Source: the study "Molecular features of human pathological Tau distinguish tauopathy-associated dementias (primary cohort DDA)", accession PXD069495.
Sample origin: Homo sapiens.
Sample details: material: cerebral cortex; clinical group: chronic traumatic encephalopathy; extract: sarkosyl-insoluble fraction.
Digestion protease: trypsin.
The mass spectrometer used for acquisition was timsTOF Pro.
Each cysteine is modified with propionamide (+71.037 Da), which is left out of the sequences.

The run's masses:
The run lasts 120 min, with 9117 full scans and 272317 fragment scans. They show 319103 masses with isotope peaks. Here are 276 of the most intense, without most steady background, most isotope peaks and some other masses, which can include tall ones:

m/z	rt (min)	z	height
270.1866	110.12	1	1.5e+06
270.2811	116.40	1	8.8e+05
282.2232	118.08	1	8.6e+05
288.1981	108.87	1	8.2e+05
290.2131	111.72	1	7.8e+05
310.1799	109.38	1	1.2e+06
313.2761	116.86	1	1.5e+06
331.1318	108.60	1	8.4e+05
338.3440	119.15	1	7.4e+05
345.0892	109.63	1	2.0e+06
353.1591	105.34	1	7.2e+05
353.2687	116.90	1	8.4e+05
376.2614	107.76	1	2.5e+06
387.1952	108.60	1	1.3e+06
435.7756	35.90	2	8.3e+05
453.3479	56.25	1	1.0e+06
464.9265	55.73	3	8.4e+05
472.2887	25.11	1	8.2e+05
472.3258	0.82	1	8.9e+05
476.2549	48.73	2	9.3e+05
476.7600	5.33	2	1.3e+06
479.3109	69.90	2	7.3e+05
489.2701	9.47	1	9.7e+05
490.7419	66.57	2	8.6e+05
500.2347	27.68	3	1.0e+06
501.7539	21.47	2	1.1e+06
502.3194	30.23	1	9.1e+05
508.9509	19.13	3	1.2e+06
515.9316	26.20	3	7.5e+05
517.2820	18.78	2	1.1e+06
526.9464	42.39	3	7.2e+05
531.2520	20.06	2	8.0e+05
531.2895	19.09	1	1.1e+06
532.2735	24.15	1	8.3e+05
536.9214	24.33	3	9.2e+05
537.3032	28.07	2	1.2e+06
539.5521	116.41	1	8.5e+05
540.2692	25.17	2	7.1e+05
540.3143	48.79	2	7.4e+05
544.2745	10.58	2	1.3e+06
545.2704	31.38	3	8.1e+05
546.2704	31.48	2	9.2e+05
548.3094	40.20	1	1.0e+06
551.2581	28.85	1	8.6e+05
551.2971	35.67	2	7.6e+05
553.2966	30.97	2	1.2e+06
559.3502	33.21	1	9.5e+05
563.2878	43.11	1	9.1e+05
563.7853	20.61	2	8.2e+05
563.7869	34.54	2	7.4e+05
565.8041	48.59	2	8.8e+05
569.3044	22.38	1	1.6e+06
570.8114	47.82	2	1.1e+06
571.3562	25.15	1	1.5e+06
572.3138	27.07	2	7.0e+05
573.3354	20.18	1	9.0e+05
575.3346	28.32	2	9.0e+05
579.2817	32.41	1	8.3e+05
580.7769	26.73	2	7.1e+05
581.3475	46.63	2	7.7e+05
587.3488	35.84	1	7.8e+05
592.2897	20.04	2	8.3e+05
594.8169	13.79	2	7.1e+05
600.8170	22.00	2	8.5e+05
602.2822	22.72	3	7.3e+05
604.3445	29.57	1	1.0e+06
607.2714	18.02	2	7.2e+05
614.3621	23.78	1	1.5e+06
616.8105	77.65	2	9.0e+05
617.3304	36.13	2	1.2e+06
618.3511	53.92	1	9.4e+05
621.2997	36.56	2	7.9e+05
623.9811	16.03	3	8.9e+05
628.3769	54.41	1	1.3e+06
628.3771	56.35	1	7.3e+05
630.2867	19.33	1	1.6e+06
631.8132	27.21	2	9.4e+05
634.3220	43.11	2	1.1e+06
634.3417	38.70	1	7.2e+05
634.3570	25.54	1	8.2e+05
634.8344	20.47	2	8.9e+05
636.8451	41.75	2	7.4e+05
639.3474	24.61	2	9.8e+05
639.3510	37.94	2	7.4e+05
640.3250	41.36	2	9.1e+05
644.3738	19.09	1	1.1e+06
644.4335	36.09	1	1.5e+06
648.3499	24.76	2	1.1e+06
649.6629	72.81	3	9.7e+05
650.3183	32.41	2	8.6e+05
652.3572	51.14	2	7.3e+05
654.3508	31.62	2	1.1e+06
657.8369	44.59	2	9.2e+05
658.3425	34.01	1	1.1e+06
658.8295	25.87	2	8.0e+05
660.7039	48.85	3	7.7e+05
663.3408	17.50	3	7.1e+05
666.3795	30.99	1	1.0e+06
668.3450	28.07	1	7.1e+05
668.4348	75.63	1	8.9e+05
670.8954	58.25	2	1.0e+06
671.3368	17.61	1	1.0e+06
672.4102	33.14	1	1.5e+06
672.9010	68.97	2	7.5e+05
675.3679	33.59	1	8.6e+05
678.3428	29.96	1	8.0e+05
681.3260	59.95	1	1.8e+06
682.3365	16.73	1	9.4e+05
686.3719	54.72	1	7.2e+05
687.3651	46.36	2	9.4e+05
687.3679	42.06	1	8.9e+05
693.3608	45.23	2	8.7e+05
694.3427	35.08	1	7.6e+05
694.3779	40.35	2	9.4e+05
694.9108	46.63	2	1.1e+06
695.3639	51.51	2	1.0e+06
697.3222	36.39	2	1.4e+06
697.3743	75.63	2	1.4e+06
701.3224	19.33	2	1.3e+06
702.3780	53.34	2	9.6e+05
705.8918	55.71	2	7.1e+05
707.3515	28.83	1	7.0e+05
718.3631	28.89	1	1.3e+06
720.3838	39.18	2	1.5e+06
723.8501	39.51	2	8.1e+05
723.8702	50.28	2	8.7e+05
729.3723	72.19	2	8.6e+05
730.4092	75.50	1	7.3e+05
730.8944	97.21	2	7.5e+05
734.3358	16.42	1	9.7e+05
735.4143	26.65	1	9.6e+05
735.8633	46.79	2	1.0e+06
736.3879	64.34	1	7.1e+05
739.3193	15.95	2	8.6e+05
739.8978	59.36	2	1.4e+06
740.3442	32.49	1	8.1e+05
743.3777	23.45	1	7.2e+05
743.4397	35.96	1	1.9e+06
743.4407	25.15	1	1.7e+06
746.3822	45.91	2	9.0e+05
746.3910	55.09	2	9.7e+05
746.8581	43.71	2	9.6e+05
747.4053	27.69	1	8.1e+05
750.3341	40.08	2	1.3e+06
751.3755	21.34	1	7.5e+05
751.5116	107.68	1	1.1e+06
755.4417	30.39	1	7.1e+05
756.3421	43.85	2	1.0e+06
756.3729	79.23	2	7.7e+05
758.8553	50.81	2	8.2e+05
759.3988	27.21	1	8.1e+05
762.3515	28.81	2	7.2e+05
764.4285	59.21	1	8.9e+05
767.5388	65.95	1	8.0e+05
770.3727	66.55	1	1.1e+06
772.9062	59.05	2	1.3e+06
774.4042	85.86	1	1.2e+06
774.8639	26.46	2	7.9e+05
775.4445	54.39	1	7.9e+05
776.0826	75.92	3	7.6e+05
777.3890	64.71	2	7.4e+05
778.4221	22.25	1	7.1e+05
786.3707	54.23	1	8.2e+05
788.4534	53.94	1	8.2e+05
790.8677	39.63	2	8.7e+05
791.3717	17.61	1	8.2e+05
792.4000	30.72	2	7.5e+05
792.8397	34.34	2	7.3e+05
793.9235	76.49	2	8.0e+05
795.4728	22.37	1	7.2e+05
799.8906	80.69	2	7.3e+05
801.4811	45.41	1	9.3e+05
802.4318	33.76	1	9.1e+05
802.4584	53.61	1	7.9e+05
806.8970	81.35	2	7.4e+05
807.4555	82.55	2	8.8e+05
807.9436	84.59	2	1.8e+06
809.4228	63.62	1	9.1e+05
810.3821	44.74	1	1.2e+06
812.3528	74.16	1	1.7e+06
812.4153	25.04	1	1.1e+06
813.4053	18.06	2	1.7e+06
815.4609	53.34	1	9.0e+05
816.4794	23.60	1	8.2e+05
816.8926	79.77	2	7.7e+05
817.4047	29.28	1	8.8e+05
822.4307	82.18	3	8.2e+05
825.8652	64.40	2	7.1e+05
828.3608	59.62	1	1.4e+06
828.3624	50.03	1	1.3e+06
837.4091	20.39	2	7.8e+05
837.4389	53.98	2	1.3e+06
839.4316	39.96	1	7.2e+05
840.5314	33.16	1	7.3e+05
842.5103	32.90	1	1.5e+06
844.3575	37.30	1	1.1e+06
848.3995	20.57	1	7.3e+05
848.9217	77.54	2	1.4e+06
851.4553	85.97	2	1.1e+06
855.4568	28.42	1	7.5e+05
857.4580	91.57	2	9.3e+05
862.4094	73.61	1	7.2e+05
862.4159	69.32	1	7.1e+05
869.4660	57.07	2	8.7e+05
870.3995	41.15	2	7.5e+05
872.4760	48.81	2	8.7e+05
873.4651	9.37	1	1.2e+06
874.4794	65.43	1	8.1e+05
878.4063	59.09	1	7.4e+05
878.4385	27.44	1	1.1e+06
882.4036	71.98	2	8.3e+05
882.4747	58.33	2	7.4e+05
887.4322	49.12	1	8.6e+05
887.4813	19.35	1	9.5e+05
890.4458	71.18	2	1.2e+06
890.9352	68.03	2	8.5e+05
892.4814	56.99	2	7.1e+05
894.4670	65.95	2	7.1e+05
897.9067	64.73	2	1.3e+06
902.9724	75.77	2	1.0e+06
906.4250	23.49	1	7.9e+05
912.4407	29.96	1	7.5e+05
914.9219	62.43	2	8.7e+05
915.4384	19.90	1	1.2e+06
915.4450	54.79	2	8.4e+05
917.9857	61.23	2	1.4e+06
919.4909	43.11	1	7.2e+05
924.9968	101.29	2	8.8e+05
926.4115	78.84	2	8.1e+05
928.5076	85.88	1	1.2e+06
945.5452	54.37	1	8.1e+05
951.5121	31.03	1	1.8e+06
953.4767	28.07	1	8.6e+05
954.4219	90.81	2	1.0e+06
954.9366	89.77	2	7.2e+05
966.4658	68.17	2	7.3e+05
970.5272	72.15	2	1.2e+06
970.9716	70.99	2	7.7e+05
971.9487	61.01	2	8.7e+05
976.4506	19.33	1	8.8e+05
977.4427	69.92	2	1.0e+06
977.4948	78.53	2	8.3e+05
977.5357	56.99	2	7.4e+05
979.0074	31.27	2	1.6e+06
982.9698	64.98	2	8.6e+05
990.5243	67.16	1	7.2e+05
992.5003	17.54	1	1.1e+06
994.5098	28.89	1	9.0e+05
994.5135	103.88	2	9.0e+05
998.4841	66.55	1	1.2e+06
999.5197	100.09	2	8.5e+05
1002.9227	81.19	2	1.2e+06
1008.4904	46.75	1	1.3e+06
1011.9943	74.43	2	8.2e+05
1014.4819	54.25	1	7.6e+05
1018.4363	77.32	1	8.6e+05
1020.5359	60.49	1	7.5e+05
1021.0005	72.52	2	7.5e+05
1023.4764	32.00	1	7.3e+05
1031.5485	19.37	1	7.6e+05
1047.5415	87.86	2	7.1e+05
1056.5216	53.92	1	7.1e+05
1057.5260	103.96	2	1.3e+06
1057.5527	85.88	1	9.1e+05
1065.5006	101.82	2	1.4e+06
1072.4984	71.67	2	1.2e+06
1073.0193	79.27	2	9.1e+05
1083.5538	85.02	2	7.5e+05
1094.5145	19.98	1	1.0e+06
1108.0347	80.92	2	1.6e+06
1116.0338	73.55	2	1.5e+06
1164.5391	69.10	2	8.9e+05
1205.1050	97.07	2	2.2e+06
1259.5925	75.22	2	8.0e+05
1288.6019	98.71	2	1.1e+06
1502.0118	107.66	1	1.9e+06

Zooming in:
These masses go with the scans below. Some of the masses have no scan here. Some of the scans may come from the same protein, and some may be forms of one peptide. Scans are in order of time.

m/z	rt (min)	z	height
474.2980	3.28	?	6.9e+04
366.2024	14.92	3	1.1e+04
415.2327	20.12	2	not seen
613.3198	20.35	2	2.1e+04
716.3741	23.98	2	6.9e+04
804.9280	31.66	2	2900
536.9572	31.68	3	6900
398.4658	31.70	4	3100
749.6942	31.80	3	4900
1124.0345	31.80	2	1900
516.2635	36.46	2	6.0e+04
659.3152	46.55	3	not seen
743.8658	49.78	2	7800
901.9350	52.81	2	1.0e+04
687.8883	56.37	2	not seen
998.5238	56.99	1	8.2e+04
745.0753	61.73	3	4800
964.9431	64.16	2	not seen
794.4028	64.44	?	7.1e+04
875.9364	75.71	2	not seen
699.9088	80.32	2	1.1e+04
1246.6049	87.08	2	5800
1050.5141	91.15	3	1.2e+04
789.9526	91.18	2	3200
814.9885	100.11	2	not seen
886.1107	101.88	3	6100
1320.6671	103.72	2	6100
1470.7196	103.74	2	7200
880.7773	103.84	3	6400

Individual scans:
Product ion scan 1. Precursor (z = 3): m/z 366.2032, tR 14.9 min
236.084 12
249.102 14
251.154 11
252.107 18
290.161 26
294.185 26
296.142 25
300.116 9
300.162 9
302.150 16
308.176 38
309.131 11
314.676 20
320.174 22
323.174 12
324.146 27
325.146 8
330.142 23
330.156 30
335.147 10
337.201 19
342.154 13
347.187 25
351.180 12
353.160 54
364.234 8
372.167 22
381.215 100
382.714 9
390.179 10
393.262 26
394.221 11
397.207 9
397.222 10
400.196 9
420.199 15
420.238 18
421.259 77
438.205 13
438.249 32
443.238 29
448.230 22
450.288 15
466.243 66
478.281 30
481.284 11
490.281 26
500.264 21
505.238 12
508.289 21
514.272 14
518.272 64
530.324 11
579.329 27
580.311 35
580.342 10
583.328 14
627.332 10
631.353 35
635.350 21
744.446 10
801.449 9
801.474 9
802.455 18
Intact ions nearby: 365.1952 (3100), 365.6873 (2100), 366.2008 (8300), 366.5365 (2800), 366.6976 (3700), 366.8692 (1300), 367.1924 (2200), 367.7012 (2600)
Peaks accounted for: 294.185 (y2 +FK); 381.215 (y3 +S); 518.272 (y4 +H); 631.353 (y5 +I); 744.446 (y6 +L); 801.474 (y7 +G); 296.142 (b3 +TGH); 353.160 (b4 +G); 466.243 (b5 +L); 579.329 (b6 +I); 290.161 (b6²⁺); 500.264 (y4-H2O); 335.147 (b4-H2O); 448.230 (b5-H2O); 438.249 (a5); 308.176 (HGL internal); 364.234 (LIH internal); 372.167 (HSF internal); 421.259 (HGLI internal)
Best hit: TGHGLIHSFK (0.99)
Protein: DmX-like protein 2 (DMXL2, Q8TDJ6)

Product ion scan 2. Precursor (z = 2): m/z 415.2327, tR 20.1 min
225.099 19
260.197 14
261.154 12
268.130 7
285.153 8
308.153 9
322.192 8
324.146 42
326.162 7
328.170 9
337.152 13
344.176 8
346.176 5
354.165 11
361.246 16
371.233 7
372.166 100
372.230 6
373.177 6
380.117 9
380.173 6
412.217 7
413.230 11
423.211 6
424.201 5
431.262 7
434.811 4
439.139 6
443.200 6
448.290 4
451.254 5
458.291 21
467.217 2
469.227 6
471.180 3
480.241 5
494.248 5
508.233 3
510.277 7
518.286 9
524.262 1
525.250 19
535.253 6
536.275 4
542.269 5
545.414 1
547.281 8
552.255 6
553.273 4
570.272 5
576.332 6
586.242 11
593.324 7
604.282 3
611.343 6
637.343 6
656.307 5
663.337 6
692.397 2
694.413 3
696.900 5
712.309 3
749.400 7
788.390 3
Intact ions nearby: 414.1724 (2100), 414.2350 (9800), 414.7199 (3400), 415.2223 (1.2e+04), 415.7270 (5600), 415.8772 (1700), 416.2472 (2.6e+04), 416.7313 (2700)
Peaks accounted for: 260.197 (y2 +LK); 361.246 (y3 +T); 458.291 (y4 +P); 692.397 (y6 +SF); 225.099 (b2 +HS); 372.166 (b3 +F); 469.227 (b4 +P); 570.272 (b5 +T); 552.255 (b5-H2O); 344.176 (a3); 542.269 (a5); 346.176 (FPT internal)
Best hit: HSFPTLK (0.85)
Protein: Protein disulfide-isomerase (P4HB, P07237)

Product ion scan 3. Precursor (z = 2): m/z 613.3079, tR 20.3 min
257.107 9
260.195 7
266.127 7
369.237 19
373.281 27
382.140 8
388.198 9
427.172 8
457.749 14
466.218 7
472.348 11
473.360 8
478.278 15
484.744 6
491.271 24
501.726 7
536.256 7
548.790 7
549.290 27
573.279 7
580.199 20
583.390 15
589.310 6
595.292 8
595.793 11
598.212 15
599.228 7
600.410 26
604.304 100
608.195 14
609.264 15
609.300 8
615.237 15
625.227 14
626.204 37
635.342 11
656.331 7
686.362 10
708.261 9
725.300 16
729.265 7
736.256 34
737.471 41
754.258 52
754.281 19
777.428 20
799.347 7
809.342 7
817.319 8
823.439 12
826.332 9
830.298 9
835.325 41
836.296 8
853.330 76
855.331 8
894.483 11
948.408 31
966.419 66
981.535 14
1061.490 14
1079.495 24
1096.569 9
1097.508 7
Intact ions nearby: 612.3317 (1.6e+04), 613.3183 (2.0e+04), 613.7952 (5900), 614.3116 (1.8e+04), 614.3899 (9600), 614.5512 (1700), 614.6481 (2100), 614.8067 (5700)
Peaks accounted for: 260.195 (y2 +IK); 373.281 (y3 +I); 472.348 (y4 +V); 600.410 (y5 +Q); 737.471 (y6 +H); 369.237 (y6²⁺); 981.535 (y8 +DE); 491.271 (y8²⁺); 1096.569 (y9 +D); 548.790 (y9²⁺); 626.204 (b5); 754.258 (b6 +Q); 853.330 (b7 +V); 427.172 (b7²⁺); 966.419 (b8 +I); 1079.495 (b9 +I); 583.390 (y5-NH3); 608.195 (b5-H2O); 736.256 (b6-H2O); 835.325 (b7-H2O); 836.296 (b7-NH3); 948.408 (b8-H2O); 1061.490 (b9-H2O); 598.212 (a5); 604.304 (precursor-H2O²⁺); 266.127 (HQ internal); 478.278 (HQVI internal)
Best hit: EDDEHQVIIK (0.99)
Protein: DmX-like protein 2 (DMXL2, Q8TDJ6)

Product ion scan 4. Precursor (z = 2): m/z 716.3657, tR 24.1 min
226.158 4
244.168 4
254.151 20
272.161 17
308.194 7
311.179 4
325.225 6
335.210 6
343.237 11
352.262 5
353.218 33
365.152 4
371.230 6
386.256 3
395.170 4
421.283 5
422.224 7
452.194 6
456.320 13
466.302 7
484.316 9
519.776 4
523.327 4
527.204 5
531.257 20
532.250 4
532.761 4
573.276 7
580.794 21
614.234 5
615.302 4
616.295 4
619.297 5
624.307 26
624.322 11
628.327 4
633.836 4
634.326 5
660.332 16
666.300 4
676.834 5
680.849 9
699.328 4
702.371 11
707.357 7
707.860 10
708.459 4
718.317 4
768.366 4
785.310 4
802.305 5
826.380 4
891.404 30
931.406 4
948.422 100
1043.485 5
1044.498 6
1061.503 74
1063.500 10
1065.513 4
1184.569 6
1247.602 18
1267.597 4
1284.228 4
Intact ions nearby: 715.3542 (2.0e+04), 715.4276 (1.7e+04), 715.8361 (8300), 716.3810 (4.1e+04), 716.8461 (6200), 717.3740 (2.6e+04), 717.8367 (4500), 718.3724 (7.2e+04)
Peaks accounted for: 422.224 (y4); 660.332 (y6 +HT); 891.404 (y8 +CG); 948.422 (y9 +G); 1061.503 (y10 +L); 531.257 (y10²⁺); 580.794 (y11²⁺ +V); 1247.602 (y12 +S); 624.307 (y12²⁺); 680.849 (y13²⁺ +L); 272.161 (b3 +ALS); 371.230 (b4 +V); 484.316 (b5 +L); 1184.569 (b12); 931.406 (y9-NH3); 1043.485 (y10-H2O); 615.302 (y12-H2O²⁺); 254.151 (b3-H2O); 353.218 (b4-H2O); 466.302 (b5-H2O); 523.327 (b6-H2O); 1267.597 (b13-H2O); 244.168 (a3); 343.237 (a4); 456.320 (a5); 707.357 (precursor-H2O²⁺); 707.860 (precursor-NH3²⁺)
Best hit: ALSVLGCGHTSSTK (0.99)
Protein: E3 ubiquitin-protein ligase UBR4 (UBR4, Q5T4S7)

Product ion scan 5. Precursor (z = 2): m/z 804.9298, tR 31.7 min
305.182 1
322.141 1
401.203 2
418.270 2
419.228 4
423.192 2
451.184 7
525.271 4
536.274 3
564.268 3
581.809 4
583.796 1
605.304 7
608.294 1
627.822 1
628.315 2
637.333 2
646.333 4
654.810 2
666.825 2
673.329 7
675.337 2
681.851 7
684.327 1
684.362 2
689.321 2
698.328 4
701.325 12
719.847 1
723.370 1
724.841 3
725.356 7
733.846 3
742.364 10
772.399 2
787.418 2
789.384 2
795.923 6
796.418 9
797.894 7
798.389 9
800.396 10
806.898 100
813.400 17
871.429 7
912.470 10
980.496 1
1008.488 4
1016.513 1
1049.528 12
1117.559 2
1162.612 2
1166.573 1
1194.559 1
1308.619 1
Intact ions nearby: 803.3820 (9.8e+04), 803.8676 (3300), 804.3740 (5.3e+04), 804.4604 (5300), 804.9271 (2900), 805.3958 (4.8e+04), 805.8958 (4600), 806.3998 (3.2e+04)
Peaks accounted for: 418.270 (y4); 1016.513 (y9); 1117.559 (y10 +T); 627.822 (y11²⁺ +H); 684.362 (y12²⁺ +I); 675.337 (b12²⁺); 723.370 (b6-NH3); 666.825 (b12-NH3²⁺); 795.923 (precursor-H2O²⁺); 796.418 (precursor-NH3²⁺)
Best hit: QLIHTFQAHDSAIK (0.90)
Protein: DmX-like protein 2 (DMXL2, Q8TDJ6)

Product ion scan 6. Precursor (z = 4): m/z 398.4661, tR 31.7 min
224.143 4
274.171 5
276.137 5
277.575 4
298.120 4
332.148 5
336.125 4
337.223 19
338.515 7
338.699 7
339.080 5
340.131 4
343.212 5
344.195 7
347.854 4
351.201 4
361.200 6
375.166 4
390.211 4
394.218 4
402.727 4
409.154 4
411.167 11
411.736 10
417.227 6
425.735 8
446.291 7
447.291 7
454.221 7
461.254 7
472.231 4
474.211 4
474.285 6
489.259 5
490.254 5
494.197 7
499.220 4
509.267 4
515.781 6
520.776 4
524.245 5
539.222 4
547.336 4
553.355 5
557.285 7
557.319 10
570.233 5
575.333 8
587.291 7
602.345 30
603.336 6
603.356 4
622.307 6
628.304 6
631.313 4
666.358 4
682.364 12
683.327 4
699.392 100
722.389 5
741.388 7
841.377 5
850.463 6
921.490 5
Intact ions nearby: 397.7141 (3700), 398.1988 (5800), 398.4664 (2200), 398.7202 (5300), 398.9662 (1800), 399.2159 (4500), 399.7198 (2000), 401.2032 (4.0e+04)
Peaks accounted for: none made
Best hit: no confident match

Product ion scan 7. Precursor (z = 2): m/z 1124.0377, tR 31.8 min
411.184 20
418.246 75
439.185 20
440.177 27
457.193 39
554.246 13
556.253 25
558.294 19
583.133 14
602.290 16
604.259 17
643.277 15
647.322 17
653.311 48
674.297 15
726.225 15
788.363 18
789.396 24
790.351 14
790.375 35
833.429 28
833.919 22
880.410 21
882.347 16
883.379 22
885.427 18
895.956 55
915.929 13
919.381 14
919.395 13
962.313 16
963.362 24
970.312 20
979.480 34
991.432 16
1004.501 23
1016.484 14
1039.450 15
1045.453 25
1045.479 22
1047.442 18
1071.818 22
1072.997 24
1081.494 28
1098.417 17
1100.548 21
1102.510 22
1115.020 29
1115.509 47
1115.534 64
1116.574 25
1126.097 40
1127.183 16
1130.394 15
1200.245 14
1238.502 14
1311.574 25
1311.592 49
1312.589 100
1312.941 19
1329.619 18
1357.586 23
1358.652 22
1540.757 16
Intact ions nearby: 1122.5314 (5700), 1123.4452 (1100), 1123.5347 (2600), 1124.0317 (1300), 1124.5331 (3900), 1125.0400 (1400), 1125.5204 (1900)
Peaks accounted for: 418.246 (y4); 789.396 (y8); 895.956 (y16²⁺); 457.193 (b4); 554.246 (b5 +P); 653.311 (b6 +V); 790.375 (b7 +H); 1081.494 (b9 +QY); 439.185 (b4-H2O); 1115.534 (precursor-NH3²⁺)
Best hit: MTSHPVHQYYLTGAQDGSVR (0.90)
Protein: DmX-like protein 2 (DMXL2, Q8TDJ6)

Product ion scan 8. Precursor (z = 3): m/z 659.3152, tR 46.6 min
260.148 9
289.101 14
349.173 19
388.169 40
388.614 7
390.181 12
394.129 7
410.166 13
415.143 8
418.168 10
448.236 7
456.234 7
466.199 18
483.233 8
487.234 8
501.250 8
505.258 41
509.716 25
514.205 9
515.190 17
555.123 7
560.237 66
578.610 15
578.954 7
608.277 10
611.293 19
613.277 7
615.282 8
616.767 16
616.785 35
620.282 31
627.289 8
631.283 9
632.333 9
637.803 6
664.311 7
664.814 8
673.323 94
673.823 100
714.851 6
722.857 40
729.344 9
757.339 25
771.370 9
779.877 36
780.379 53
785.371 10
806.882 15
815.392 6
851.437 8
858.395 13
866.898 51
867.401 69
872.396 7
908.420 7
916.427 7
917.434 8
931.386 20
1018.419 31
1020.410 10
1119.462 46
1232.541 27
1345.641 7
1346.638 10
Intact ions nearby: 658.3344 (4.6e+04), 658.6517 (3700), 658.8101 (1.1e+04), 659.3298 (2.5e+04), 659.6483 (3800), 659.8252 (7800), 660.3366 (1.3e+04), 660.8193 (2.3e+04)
Peaks accounted for: 448.236 (y3 +VCR); 505.258 (y4 +G); 620.282 (y5 +D); 757.339 (y6 +H); 931.386 (y7 +C); 466.199 (y7²⁺); 1018.419 (y8 +S); 509.716 (y8²⁺); 1119.462 (y9 +T); 560.237 (y9²⁺); 1232.541 (y10 +L); 616.785 (y10²⁺); 1345.641 (y11 +L); 673.323 (y11²⁺); 722.857 (y12²⁺ +V); 779.877 (y13²⁺ +N); 866.898 (y14²⁺ +C); 916.427 (y15²⁺ +V); 611.293 (y15³⁺); 418.168 (b4); 631.283 (b6 +NV); 608.277 (y10-NH3²⁺); 664.311 (y11-H2O²⁺); 664.814 (y11-NH3²⁺); 771.370 (y13-NH3²⁺); 858.395 (y14-NH3²⁺); 514.205 (b5-H2O); 515.190 (b5-NH3); 613.277 (b6-H2O); 390.181 (a4); 487.234 (VCNV internal); 501.250 (CNVL internal); 673.823 (y11²⁺ isotope); 780.379 (y13²⁺ isotope); 867.401 (y14²⁺ isotope); 1346.638 (y11 isotope)
Best hit: GSVCNVLLTSCHDGVCR (0.99)
Protein: DmX-like protein 2 (DMXL2, Q8TDJ6)

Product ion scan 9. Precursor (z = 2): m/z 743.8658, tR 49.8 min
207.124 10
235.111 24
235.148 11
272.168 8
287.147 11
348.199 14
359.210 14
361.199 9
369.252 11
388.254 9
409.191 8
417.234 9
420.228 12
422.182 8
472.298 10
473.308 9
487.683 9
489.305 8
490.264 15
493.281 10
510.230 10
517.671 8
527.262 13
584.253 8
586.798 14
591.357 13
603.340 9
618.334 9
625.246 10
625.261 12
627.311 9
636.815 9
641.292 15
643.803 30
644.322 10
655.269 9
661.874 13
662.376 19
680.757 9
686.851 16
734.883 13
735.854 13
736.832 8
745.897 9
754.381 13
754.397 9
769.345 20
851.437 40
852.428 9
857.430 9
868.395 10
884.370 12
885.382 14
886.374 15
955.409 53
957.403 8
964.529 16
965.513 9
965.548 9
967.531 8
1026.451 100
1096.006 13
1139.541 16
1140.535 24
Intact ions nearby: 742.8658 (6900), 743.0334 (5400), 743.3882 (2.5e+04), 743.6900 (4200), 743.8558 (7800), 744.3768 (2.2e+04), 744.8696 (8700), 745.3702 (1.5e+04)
Peaks accounted for: 641.292 (y5); 769.345 (y6 +Q); 884.370 (y7 +D); 955.409 (y8 +A); 1026.451 (y9 +A); 1139.541 (y10 +L); 235.111 (b2 +YA); 603.340 (b6); 369.252 (ALLA internal)
Best hit: YALLAADQDTSYR (0.99)
Protein: DmX-like protein 2 (DMXL2, Q8TDJ6)

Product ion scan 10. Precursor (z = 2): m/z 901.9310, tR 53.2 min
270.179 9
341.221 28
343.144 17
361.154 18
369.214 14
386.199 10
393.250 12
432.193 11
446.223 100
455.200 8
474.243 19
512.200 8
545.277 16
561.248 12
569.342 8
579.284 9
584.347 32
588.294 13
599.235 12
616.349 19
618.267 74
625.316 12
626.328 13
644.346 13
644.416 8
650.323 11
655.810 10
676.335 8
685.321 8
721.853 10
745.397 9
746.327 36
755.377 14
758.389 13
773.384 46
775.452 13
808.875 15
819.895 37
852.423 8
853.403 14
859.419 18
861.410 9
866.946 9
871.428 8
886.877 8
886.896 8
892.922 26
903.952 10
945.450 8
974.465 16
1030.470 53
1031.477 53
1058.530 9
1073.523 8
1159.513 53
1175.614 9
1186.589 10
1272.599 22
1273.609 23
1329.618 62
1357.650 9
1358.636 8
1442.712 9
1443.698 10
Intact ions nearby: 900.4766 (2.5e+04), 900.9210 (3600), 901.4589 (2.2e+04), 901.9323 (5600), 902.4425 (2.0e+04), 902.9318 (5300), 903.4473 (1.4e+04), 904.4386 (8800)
Peaks accounted for: 446.223 (y3 +PCR); 561.248 (y4 +D); 618.267 (y5 +G); 746.327 (y6 +Q); 859.419 (y7 +L); 1030.470 (y9 +GN); 1159.513 (y10 +E); 1272.599 (y11 +L); 1329.618 (y12 +G); 1442.712 (y13 +L); 721.853 (y13²⁺); 808.875 (y14²⁺ +C); 361.154 (b3 +VSC); 474.243 (b4 +L); 644.346 (b6 +GL); 773.384 (b7 +E); 1357.650 (b13); 343.144 (b3-H2O); 626.328 (b6-H2O); 755.377 (b7-H2O); 616.349 (a6); 745.397 (a7); 892.922 (precursor-H2O²⁺); 432.193 (SCLG internal); 1031.477 (y9 isotope); 1273.609 (y11 isotope)
Best hit: VSCLGLEGNLQGDPCR (0.99)
Protein: Rho guanine nucleotide exchange factor 25 (ARHGEF25, Q86VW2)

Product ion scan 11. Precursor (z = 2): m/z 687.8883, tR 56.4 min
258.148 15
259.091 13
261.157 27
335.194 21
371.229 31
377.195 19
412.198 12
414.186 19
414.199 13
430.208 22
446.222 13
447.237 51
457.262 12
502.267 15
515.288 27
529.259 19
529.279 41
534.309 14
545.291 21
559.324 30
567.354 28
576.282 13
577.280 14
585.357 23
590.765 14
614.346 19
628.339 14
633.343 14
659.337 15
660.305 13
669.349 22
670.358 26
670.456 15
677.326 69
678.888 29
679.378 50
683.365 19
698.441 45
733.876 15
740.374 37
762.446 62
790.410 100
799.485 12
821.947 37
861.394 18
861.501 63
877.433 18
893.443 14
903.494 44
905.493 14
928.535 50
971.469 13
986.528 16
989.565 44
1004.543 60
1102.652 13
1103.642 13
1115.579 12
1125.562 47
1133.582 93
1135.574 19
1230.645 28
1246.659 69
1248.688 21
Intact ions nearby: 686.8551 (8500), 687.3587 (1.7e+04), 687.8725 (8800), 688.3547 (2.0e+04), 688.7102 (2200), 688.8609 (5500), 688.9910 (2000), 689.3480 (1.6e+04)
Peaks accounted for: 261.157 (y2 +NK); 447.237 (y3 +W); 576.282 (y4 +E); 677.326 (y5 +T); 790.410 (y6 +L); 903.494 (y7 +L); 1004.543 (y8 +T); 1133.582 (y9 +E); 1246.659 (y10 +I); 371.229 (b3 +KIE); 585.357 (b5 +TL); 698.441 (b6 +L); 799.485 (b7 +T); 928.535 (b8 +E); 430.208 (y3-NH3); 660.305 (y5-NH3); 986.528 (y8-H2O); 1115.579 (y9-H2O); 567.354 (b5-H2O); 678.888 (precursor-H2O²⁺); 679.378 (precursor-NH3²⁺); 457.262 (IETL internal)
Best hit: KIETLLTEWNK (0.99)
Protein: DmX-like protein 2 (DMXL2, Q8TDJ6)
Looks chimeric with: SSVLQVSVLQSTK (2+), giving 335.194 (y3); 614.346 (b6); 861.501 (y8); 989.565 (y9); 1102.652 (y10)

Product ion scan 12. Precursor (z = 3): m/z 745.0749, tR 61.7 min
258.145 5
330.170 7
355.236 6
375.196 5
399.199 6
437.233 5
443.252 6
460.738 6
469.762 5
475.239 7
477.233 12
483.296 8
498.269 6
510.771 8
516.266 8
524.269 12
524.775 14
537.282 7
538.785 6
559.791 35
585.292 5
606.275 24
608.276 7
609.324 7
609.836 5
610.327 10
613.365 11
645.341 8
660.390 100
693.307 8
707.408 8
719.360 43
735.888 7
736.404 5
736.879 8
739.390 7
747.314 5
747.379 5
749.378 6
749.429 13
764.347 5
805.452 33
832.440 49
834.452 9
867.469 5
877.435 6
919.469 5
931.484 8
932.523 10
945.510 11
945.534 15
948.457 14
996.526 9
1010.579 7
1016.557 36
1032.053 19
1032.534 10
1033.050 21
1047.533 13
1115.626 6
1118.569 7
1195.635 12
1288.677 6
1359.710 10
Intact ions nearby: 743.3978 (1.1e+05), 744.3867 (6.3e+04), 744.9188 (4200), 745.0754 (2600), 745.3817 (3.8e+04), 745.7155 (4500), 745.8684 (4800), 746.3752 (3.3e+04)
Peaks accounted for: 477.233 (y5); 719.360 (y7 +EL); 1047.533 (y10 +SLQ); 524.269 (y10²⁺); 1118.569 (y11 +A); 559.791 (y11²⁺); 609.324 (y12²⁺ +V); 945.510 (y18²⁺); 1016.557 (b9); 1115.626 (b10 +V); 258.145 (y2-H2O); 739.390 (precursor-NH3³⁺); 524.775 (y10²⁺ isotope)
Best hit: TKNVFIAQNVASLQELGGSEK (0.80); else TKNVFIAQNVASQLELGGSEK (0.05)
The peaks leave doubt about the order of one residue pair.
Protein: E3 ubiquitin-protein ligase UBR4 (UBR4, Q5T4S7), if the peptide is right

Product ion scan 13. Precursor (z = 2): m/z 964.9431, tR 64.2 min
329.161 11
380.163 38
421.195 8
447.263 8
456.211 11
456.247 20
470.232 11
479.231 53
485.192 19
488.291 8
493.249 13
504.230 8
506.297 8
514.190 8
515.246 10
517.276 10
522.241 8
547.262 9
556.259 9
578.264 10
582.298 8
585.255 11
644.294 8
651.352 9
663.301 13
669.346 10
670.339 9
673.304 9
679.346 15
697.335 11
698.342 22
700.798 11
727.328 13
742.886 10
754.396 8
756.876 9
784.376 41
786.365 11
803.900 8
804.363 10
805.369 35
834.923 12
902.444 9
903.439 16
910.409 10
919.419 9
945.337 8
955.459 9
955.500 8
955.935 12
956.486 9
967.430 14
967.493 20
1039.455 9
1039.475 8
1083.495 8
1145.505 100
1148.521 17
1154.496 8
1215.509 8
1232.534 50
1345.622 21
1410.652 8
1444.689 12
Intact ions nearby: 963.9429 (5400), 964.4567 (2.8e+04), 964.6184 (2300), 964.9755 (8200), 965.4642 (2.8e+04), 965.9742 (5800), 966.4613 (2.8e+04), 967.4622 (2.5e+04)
Peaks accounted for: 517.276 (y4); 919.419 (y8); 1145.505 (y10 +PE); 1232.534 (y11 +S); 1345.622 (y12 +L); 673.304 (y12²⁺); 1444.689 (y13 +V); 485.192 (b3 +FYC); 697.335 (b5 +VL); 784.376 (b6 +S); 1215.509 (y11-NH3); 669.346 (a5); 955.935 (precursor-H2O²⁺)
Best hit: FYCVLSPEASEDDLNR (0.90)
Protein: E3 ubiquitin-protein ligase UBR4 (UBR4, Q5T4S7)

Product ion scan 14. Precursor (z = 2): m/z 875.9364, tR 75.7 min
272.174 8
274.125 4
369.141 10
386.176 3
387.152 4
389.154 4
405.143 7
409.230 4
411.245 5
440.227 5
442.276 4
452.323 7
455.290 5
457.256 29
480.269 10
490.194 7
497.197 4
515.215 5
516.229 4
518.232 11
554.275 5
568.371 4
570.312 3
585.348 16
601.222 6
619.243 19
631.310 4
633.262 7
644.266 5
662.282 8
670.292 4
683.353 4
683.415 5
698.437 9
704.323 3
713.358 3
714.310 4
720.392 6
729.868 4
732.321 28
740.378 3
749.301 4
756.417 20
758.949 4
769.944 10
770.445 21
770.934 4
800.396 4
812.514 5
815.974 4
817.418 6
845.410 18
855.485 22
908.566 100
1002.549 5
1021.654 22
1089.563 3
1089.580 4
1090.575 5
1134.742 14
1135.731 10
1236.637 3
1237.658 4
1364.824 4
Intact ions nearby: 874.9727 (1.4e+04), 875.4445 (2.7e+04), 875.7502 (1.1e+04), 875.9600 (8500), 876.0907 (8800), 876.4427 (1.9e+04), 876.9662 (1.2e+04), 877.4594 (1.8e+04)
Peaks accounted for: 272.174 (y2 +PR); 409.230 (y3 +H); 480.269 (y4 +A); 756.417 (y6 +YL); 855.485 (y7 +V); 1002.549 (y8 +F); 1089.580 (y9 +S); 1236.637 (y10 +F); 387.152 (b4); 515.215 (b5 +Q); 662.282 (b6 +F); 749.301 (b7 +S); 369.141 (b4-H2O); 497.197 (b5-H2O); 644.266 (b6-H2O); 1090.575 (y9 isotope)
Best hit: (pyro)-QSSTQFSFVYLAHPR (0.99)
Protein: DmX-like protein 2 (DMXL2, Q8TDJ6)

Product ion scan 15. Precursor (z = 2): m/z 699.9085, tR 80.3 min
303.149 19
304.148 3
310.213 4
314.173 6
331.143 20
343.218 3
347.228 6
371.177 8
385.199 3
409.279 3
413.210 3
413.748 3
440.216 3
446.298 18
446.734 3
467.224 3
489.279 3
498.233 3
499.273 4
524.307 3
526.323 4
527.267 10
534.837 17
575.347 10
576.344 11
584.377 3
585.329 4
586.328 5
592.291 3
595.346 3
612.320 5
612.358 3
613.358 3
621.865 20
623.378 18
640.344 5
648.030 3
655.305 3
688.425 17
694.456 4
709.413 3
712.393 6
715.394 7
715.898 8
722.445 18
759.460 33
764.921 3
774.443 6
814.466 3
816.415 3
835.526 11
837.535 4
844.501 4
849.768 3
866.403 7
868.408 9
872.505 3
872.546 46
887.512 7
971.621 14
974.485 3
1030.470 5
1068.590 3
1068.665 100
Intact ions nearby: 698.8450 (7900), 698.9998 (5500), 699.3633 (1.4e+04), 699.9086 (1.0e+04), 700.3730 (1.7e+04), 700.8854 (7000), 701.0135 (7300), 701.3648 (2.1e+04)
Peaks accounted for: 347.228 (y3 +LSK); 446.298 (y4 +V); 575.347 (y5 +E); 688.425 (y6 +L); 759.460 (y7 +A); 872.546 (y8 +L); 971.621 (y9 +V); 1068.665 (y10 +P); 534.837 (y10²⁺); 621.865 (y11²⁺ +C); 331.143 (b3 +VGC); 527.267 (b5 +PV); 640.344 (b6 +L); 526.323 (y10-NH3²⁺); 303.149 (a3); 499.273 (a5); 612.358 (a6); 310.213 (PVL internal); 314.173 (ALE internal); 371.177 (CPV internal); 623.378 (PVLALE internal)
Best hit: VGCPVLALEVLSK (0.99)
Protein: DmX-like protein 2 (DMXL2, Q8TDJ6)

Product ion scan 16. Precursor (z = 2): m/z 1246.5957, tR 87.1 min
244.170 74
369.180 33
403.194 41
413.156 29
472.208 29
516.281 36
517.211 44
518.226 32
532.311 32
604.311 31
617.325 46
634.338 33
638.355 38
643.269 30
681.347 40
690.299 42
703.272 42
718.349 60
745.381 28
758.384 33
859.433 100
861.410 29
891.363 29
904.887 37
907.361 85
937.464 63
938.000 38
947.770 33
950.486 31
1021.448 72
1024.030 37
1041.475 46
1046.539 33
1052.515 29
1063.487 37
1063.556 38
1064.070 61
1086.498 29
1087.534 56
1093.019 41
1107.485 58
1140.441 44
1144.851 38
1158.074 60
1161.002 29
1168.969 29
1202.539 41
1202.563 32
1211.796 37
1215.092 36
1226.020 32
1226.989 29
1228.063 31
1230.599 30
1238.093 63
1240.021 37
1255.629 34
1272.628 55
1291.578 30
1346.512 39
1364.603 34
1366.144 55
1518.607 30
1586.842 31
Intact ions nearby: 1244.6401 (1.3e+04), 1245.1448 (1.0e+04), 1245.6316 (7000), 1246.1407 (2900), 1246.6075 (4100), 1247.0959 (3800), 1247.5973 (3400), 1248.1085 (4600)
Peaks accounted for: 244.170 (y2 +PK); 516.281 (y5 +ASN); 617.325 (y6 +T); 745.381 (y7 +Q); 859.433 (y8 +N); 1272.628 (y11 +WQV); 517.211 (b5); 703.272 (b7 +GE); 907.361 (b9 +GF); 1107.485 (b11 +LS); 1255.629 (y11-NH3); 1202.563 (b12-H2O); 1238.093 (precursor-NH3²⁺)
Best hit: CGVADGEGFLSIWQVNQTASNPK (0.90)
Protein: DmX-like protein 2 (DMXL2, Q8TDJ6)

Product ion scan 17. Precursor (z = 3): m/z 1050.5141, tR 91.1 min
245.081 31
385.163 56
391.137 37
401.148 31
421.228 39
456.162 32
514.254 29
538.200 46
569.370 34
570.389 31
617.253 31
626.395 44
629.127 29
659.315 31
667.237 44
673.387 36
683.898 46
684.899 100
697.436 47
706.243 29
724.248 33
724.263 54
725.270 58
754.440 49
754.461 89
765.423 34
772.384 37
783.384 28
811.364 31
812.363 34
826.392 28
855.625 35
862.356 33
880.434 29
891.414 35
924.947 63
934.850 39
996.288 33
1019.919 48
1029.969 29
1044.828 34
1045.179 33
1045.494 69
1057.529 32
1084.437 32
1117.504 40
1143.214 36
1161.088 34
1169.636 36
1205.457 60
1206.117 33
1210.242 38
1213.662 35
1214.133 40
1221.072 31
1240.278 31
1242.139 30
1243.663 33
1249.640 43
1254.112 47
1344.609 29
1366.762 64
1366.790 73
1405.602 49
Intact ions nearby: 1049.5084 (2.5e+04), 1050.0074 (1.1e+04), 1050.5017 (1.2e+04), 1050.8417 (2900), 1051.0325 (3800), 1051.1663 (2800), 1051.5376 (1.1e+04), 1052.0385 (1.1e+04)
Peaks accounted for: 569.370 (y5); 626.395 (y6 +G); 697.436 (y7 +A); 754.461 (y8 +G); 1366.762 (y14); 683.898 (y14²⁺); 765.423 (y15²⁺ +Y); 1213.662 (y23²⁺); 1242.139 (y24²⁺ +G); 538.200 (b4); 667.237 (b5 +E); 724.263 (b6 +G); 1405.602 (b12); 706.243 (b6-H2O); 1044.828 (precursor-NH3³⁺); 514.254 (PTDLS internal)
Best hit: M(ox)DQFEGPPPNYINTYPTDLSVGAGPAILR (0.90)
Protein: DmX-like protein 2 (DMXL2, Q8TDJ6)

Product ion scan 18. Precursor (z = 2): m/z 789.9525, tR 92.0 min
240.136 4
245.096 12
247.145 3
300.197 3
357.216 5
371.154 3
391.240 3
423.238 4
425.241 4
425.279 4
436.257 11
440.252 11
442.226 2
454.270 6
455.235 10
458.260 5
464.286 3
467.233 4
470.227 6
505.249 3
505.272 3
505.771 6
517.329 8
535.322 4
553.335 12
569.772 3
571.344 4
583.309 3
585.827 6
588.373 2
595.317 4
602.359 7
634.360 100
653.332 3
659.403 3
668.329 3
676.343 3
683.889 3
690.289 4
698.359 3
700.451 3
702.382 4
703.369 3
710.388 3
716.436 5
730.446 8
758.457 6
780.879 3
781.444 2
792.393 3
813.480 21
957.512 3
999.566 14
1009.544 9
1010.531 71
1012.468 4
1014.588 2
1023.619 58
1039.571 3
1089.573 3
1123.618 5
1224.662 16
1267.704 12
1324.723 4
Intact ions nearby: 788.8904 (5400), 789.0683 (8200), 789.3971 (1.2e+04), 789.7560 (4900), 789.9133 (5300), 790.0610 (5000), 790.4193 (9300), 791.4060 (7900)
Peaks accounted for: 716.436 (y6); 813.480 (y7 +P); 1023.619 (y9 +PL); 425.241 (b4); 653.332 (b6 +MP); 300.197 (a3); 781.444 (precursor-NH3²⁺)
Best hit: (fo)-LSVPMPLPTVLLDR (0.30)
Protein: DmX-like protein 2 (DMXL2, Q8TDJ6), if the peptide is right

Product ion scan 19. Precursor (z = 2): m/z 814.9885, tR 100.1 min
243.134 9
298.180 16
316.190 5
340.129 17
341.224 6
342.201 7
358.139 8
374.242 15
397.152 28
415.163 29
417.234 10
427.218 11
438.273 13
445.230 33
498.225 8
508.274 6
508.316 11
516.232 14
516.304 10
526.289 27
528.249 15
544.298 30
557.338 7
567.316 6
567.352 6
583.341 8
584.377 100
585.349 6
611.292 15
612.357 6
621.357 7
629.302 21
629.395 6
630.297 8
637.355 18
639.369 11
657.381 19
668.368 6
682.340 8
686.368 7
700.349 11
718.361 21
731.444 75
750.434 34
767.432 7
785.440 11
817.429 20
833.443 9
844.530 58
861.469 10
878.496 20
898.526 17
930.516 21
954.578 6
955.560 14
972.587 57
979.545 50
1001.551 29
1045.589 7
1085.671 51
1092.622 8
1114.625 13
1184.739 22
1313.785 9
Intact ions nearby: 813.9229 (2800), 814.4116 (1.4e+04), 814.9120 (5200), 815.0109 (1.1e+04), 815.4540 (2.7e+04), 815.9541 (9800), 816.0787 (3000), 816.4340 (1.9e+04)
Peaks accounted for: 374.242 (y3 +NIK); 584.377 (y5 +PI); 731.444 (y6 +F); 844.530 (y7 +L); 972.587 (y8 +Q); 1085.671 (y9 +L); 1184.739 (y10 +V); 1313.785 (y11 +E); 316.190 (b3 +TTL); 445.230 (b4 +E); 544.298 (b5 +V); 657.381 (b6 +L); 785.440 (b7 +Q); 898.526 (b8 +L); 1045.589 (b9 +F); 567.352 (y5-NH3); 955.560 (y8-NH3); 298.180 (b3-H2O); 427.218 (b4-H2O); 526.289 (b5-H2O); 639.369 (b6-H2O); 767.432 (b7-H2O); 417.234 (a4); 516.304 (a5); 243.134 (LE internal); 342.201 (LEV internal); 438.273 (PINI internal)
Best hit: TTLEVLQLFPINIK (0.99)
Protein: E3 ubiquitin-protein ligase UBR4 (UBR4, Q5T4S7)
Looks chimeric with: SLADELALVDVLEDK (2+), giving 516.232 (b5); 700.349 (b7); 718.361 (y6); 817.429 (y7); 930.516 (y8); 1001.551 (y9)

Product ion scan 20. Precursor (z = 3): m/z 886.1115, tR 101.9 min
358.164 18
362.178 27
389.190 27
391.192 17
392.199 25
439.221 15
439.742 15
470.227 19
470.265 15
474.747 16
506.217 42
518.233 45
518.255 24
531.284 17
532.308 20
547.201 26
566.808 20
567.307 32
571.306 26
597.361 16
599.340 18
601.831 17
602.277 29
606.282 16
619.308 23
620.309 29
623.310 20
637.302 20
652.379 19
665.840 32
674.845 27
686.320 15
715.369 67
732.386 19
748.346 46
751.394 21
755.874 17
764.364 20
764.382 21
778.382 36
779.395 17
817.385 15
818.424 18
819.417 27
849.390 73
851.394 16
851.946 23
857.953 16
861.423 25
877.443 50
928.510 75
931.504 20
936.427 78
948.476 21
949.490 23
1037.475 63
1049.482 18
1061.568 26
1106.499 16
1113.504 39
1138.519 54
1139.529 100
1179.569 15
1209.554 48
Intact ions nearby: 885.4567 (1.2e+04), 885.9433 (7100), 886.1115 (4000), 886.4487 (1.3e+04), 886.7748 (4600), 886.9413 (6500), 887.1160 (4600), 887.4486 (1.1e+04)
Peaks accounted for: 391.192 (y3 +ESR); 506.217 (y4 +D); 619.308 (y5 +L); 748.346 (y6 +E); 849.390 (y7 +T); 936.427 (y8 +S); 1037.475 (y9 +T); 1138.519 (y10 +T); 1209.554 (y11 +A); 518.233 (b4); 778.382 (b6 +FL); 877.443 (b7 +V); 948.476 (b8 +A); 1061.568 (b9 +L); 602.277 (y5-NH3)
Best hit: LEQM(ox)FLVALADTVATTSTELDESR (0.99)
Protein: DmX-like protein 2 (DMXL2, Q8TDJ6)

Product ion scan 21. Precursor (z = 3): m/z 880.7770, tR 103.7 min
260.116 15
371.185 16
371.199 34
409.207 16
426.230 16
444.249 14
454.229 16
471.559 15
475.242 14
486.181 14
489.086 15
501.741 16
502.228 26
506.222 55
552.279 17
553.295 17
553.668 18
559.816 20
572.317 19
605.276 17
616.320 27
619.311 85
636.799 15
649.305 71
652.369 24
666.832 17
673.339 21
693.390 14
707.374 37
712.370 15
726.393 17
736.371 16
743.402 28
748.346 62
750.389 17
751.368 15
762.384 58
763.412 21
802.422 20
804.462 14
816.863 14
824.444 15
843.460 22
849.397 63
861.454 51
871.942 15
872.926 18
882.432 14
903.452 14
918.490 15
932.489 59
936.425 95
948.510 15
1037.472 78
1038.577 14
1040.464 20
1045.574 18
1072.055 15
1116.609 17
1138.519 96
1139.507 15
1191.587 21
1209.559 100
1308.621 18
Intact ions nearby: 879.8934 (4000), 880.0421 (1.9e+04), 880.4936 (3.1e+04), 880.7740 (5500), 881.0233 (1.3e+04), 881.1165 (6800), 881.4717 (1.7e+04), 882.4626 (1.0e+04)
Against scan 20, the neutral mass is about 16.00 Da lighter. Recurring here: scan 20's y4, y5, y6, y7, y8, y9, y10 and y11. Moved by the same mass: scan 20's b4 to 502.228, b6 to 762.384, b7 to 861.454, b8 to 932.489, b9 to 1045.574.
Peaks accounted for: 506.222 (y4); 619.311 (y5 +L); 748.346 (y6 +E); 849.397 (y7 +T); 936.425 (y8 +S); 1037.472 (y9 +T); 1138.519 (y10 +T); 1209.559 (y11 +A); 605.276 (y11²⁺); 1308.621 (y12 +V); 502.228 (b4); 649.305 (b5 +F); 762.384 (b6 +L); 861.454 (b7 +V); 932.489 (b8 +A); 1045.574 (b9 +L); 1116.609 (b10 +A)
Best hit: LEQMFLVALADTVATTSTELDESR (0.99)
Protein: DmX-like protein 2 (DMXL2, Q8TDJ6)

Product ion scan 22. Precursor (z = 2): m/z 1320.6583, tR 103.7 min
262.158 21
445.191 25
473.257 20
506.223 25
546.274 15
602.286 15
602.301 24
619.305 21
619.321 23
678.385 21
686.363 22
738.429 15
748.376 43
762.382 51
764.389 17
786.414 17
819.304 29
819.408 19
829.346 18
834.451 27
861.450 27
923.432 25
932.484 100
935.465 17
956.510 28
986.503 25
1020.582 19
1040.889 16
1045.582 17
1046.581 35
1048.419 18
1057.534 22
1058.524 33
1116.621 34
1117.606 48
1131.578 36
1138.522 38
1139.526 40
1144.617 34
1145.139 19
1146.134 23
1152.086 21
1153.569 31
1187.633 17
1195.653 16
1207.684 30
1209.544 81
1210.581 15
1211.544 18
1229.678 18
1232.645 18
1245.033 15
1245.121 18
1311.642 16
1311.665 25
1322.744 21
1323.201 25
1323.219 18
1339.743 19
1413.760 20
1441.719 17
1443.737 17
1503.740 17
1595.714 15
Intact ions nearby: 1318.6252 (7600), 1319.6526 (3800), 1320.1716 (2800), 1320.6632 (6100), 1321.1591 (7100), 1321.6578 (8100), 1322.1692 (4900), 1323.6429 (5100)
The same neutral mass as scan 21, at another charge and at about the same time. Shared peaks include scan 21's b7, b8, b9, b10, y4, y5, y10 and y11.
Peaks accounted for: 506.223 (y4); 619.305 (y5 +L); 1138.522 (y10); 1209.544 (y11 +A); 1595.714 (y15); 762.382 (b6); 861.450 (b7 +V); 932.484 (b8 +A); 1045.582 (b9 +L); 1116.621 (b10 +A); 602.286 (y5-NH3); 1413.760 (b13-H2O); 1311.642 (precursor-H2O²⁺); 445.191 (LDES internal); 1139.526 (y10 isotope)
Best hit: LEQMFLVALADTVATTSTELDESR (0.90)
Protein: DmX-like protein 2 (DMXL2, Q8TDJ6)

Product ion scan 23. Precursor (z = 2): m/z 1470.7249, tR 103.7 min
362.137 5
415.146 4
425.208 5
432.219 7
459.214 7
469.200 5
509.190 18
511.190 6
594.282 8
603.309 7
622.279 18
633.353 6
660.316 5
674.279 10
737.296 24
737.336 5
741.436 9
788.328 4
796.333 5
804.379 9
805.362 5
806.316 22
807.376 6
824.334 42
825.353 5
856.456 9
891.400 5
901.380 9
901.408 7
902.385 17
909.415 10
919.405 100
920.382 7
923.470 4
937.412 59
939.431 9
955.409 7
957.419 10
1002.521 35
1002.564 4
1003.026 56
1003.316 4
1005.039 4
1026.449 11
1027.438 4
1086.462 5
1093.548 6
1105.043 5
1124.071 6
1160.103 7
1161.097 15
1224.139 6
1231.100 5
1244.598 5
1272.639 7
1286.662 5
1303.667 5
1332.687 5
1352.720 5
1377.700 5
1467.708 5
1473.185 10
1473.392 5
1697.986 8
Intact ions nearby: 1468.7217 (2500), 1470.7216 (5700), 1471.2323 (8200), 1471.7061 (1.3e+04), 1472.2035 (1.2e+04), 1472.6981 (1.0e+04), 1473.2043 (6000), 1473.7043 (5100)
Peaks accounted for: 425.208 (y3 +SYR); 955.409 (y8); 1026.449 (y9 +A); 1002.521 (y18²⁺); 1160.103 (y21²⁺ +DSI); 509.190 (b4); 622.279 (b5 +I); 737.296 (b6 +D); 824.334 (b7 +S); 937.412 (b8 +I); 1244.598 (b11 +PPL); 1272.639 (y23-NH3²⁺); 362.137 (b3-H2O); 806.316 (b7-H2O); 919.405 (b8-H2O); 796.333 (a7); 909.415 (a8); 1003.026 (y18²⁺ isotope)
Best hit: DYTEIDSIPPLPLYALLAADQDTSYR (0.90)
Protein: DmX-like protein 2 (DMXL2, Q8TDJ6)

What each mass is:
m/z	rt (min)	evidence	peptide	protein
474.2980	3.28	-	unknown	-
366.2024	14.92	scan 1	TGHGLIHSFK	DMXL2
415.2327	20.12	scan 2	HSFPTLK	P4HB
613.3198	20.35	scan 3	EDDEHQVIIK	DMXL2
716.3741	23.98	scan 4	ALSVLGCGHTSSTK	UBR4
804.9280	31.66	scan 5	QLIHTFQAHDSAIK	DMXL2
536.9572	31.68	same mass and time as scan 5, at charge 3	QLIHTFQAHDSAIK	DMXL2
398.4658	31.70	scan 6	unknown	-
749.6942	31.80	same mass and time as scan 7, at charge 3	MTSHPVHQYYLTGAQDGSVR	DMXL2
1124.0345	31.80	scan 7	MTSHPVHQYYLTGAQDGSVR	DMXL2
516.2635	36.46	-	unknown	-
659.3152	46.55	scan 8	GSVCNVLLTSCHDGVCR	DMXL2
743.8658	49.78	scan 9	YALLAADQDTSYR	DMXL2
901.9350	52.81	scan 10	VSCLGLEGNLQGDPCR	ARHGEF25
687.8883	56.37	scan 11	KIETLLTEWNK	DMXL2
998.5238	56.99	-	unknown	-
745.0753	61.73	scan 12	TKNVFIAQNVASLQELGGSEK (uncertain)	UBR4, if the peptide is right
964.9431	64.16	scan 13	FYCVLSPEASEDDLNR	UBR4
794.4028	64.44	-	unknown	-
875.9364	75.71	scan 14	(pyro)-QSSTQFSFVYLAHPR	DMXL2
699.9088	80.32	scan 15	VGCPVLALEVLSK	DMXL2
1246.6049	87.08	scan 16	CGVADGEGFLSIWQVNQTASNPK	DMXL2
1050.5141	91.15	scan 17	M(ox)DQFEGPPPNYINTYPTDLSVGAGPAILR	DMXL2
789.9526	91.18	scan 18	(fo)-LSVPMPLPTVLLDR (only a guess)	DMXL2, if the peptide is right
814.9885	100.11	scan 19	TTLEVLQLFPINIK	UBR4
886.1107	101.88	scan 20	LEQM(ox)FLVALADTVATTSTELDESR	DMXL2
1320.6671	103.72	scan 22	LEQMFLVALADTVATTSTELDESR	DMXL2
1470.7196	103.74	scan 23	DYTEIDSIPPLPLYALLAADQDTSYR	DMXL2
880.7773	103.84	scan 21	LEQMFLVALADTVATTSTELDESR	DMXL2

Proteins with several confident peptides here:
- Scans 1, 3, 5, 7, 8, 9, 11, 14, 15, 16, 17, 20, 21, 22 and 23: 13 peptides of DmX-like protein 2 (DMXL2, Q8TDJ6). These scans cover residues 219-233, 250-266, 494-504, 1419-1444, 1529-1552, 1822-1831, 1895-1907, 2561-2589, 2769-2788, 2821-2843, 2933-2946 and 2972-2981 of its 3036 residues. Scan 18 may belong here too.
- Scans 4, 13 and 19: 3 peptides of E3 ubiquitin-protein ligase UBR4 (UBR4, Q5T4S7). These scans cover residues 932-947, 2139-2152 and 3858-3871 of its 5183 residues. Scan 12 may belong here too.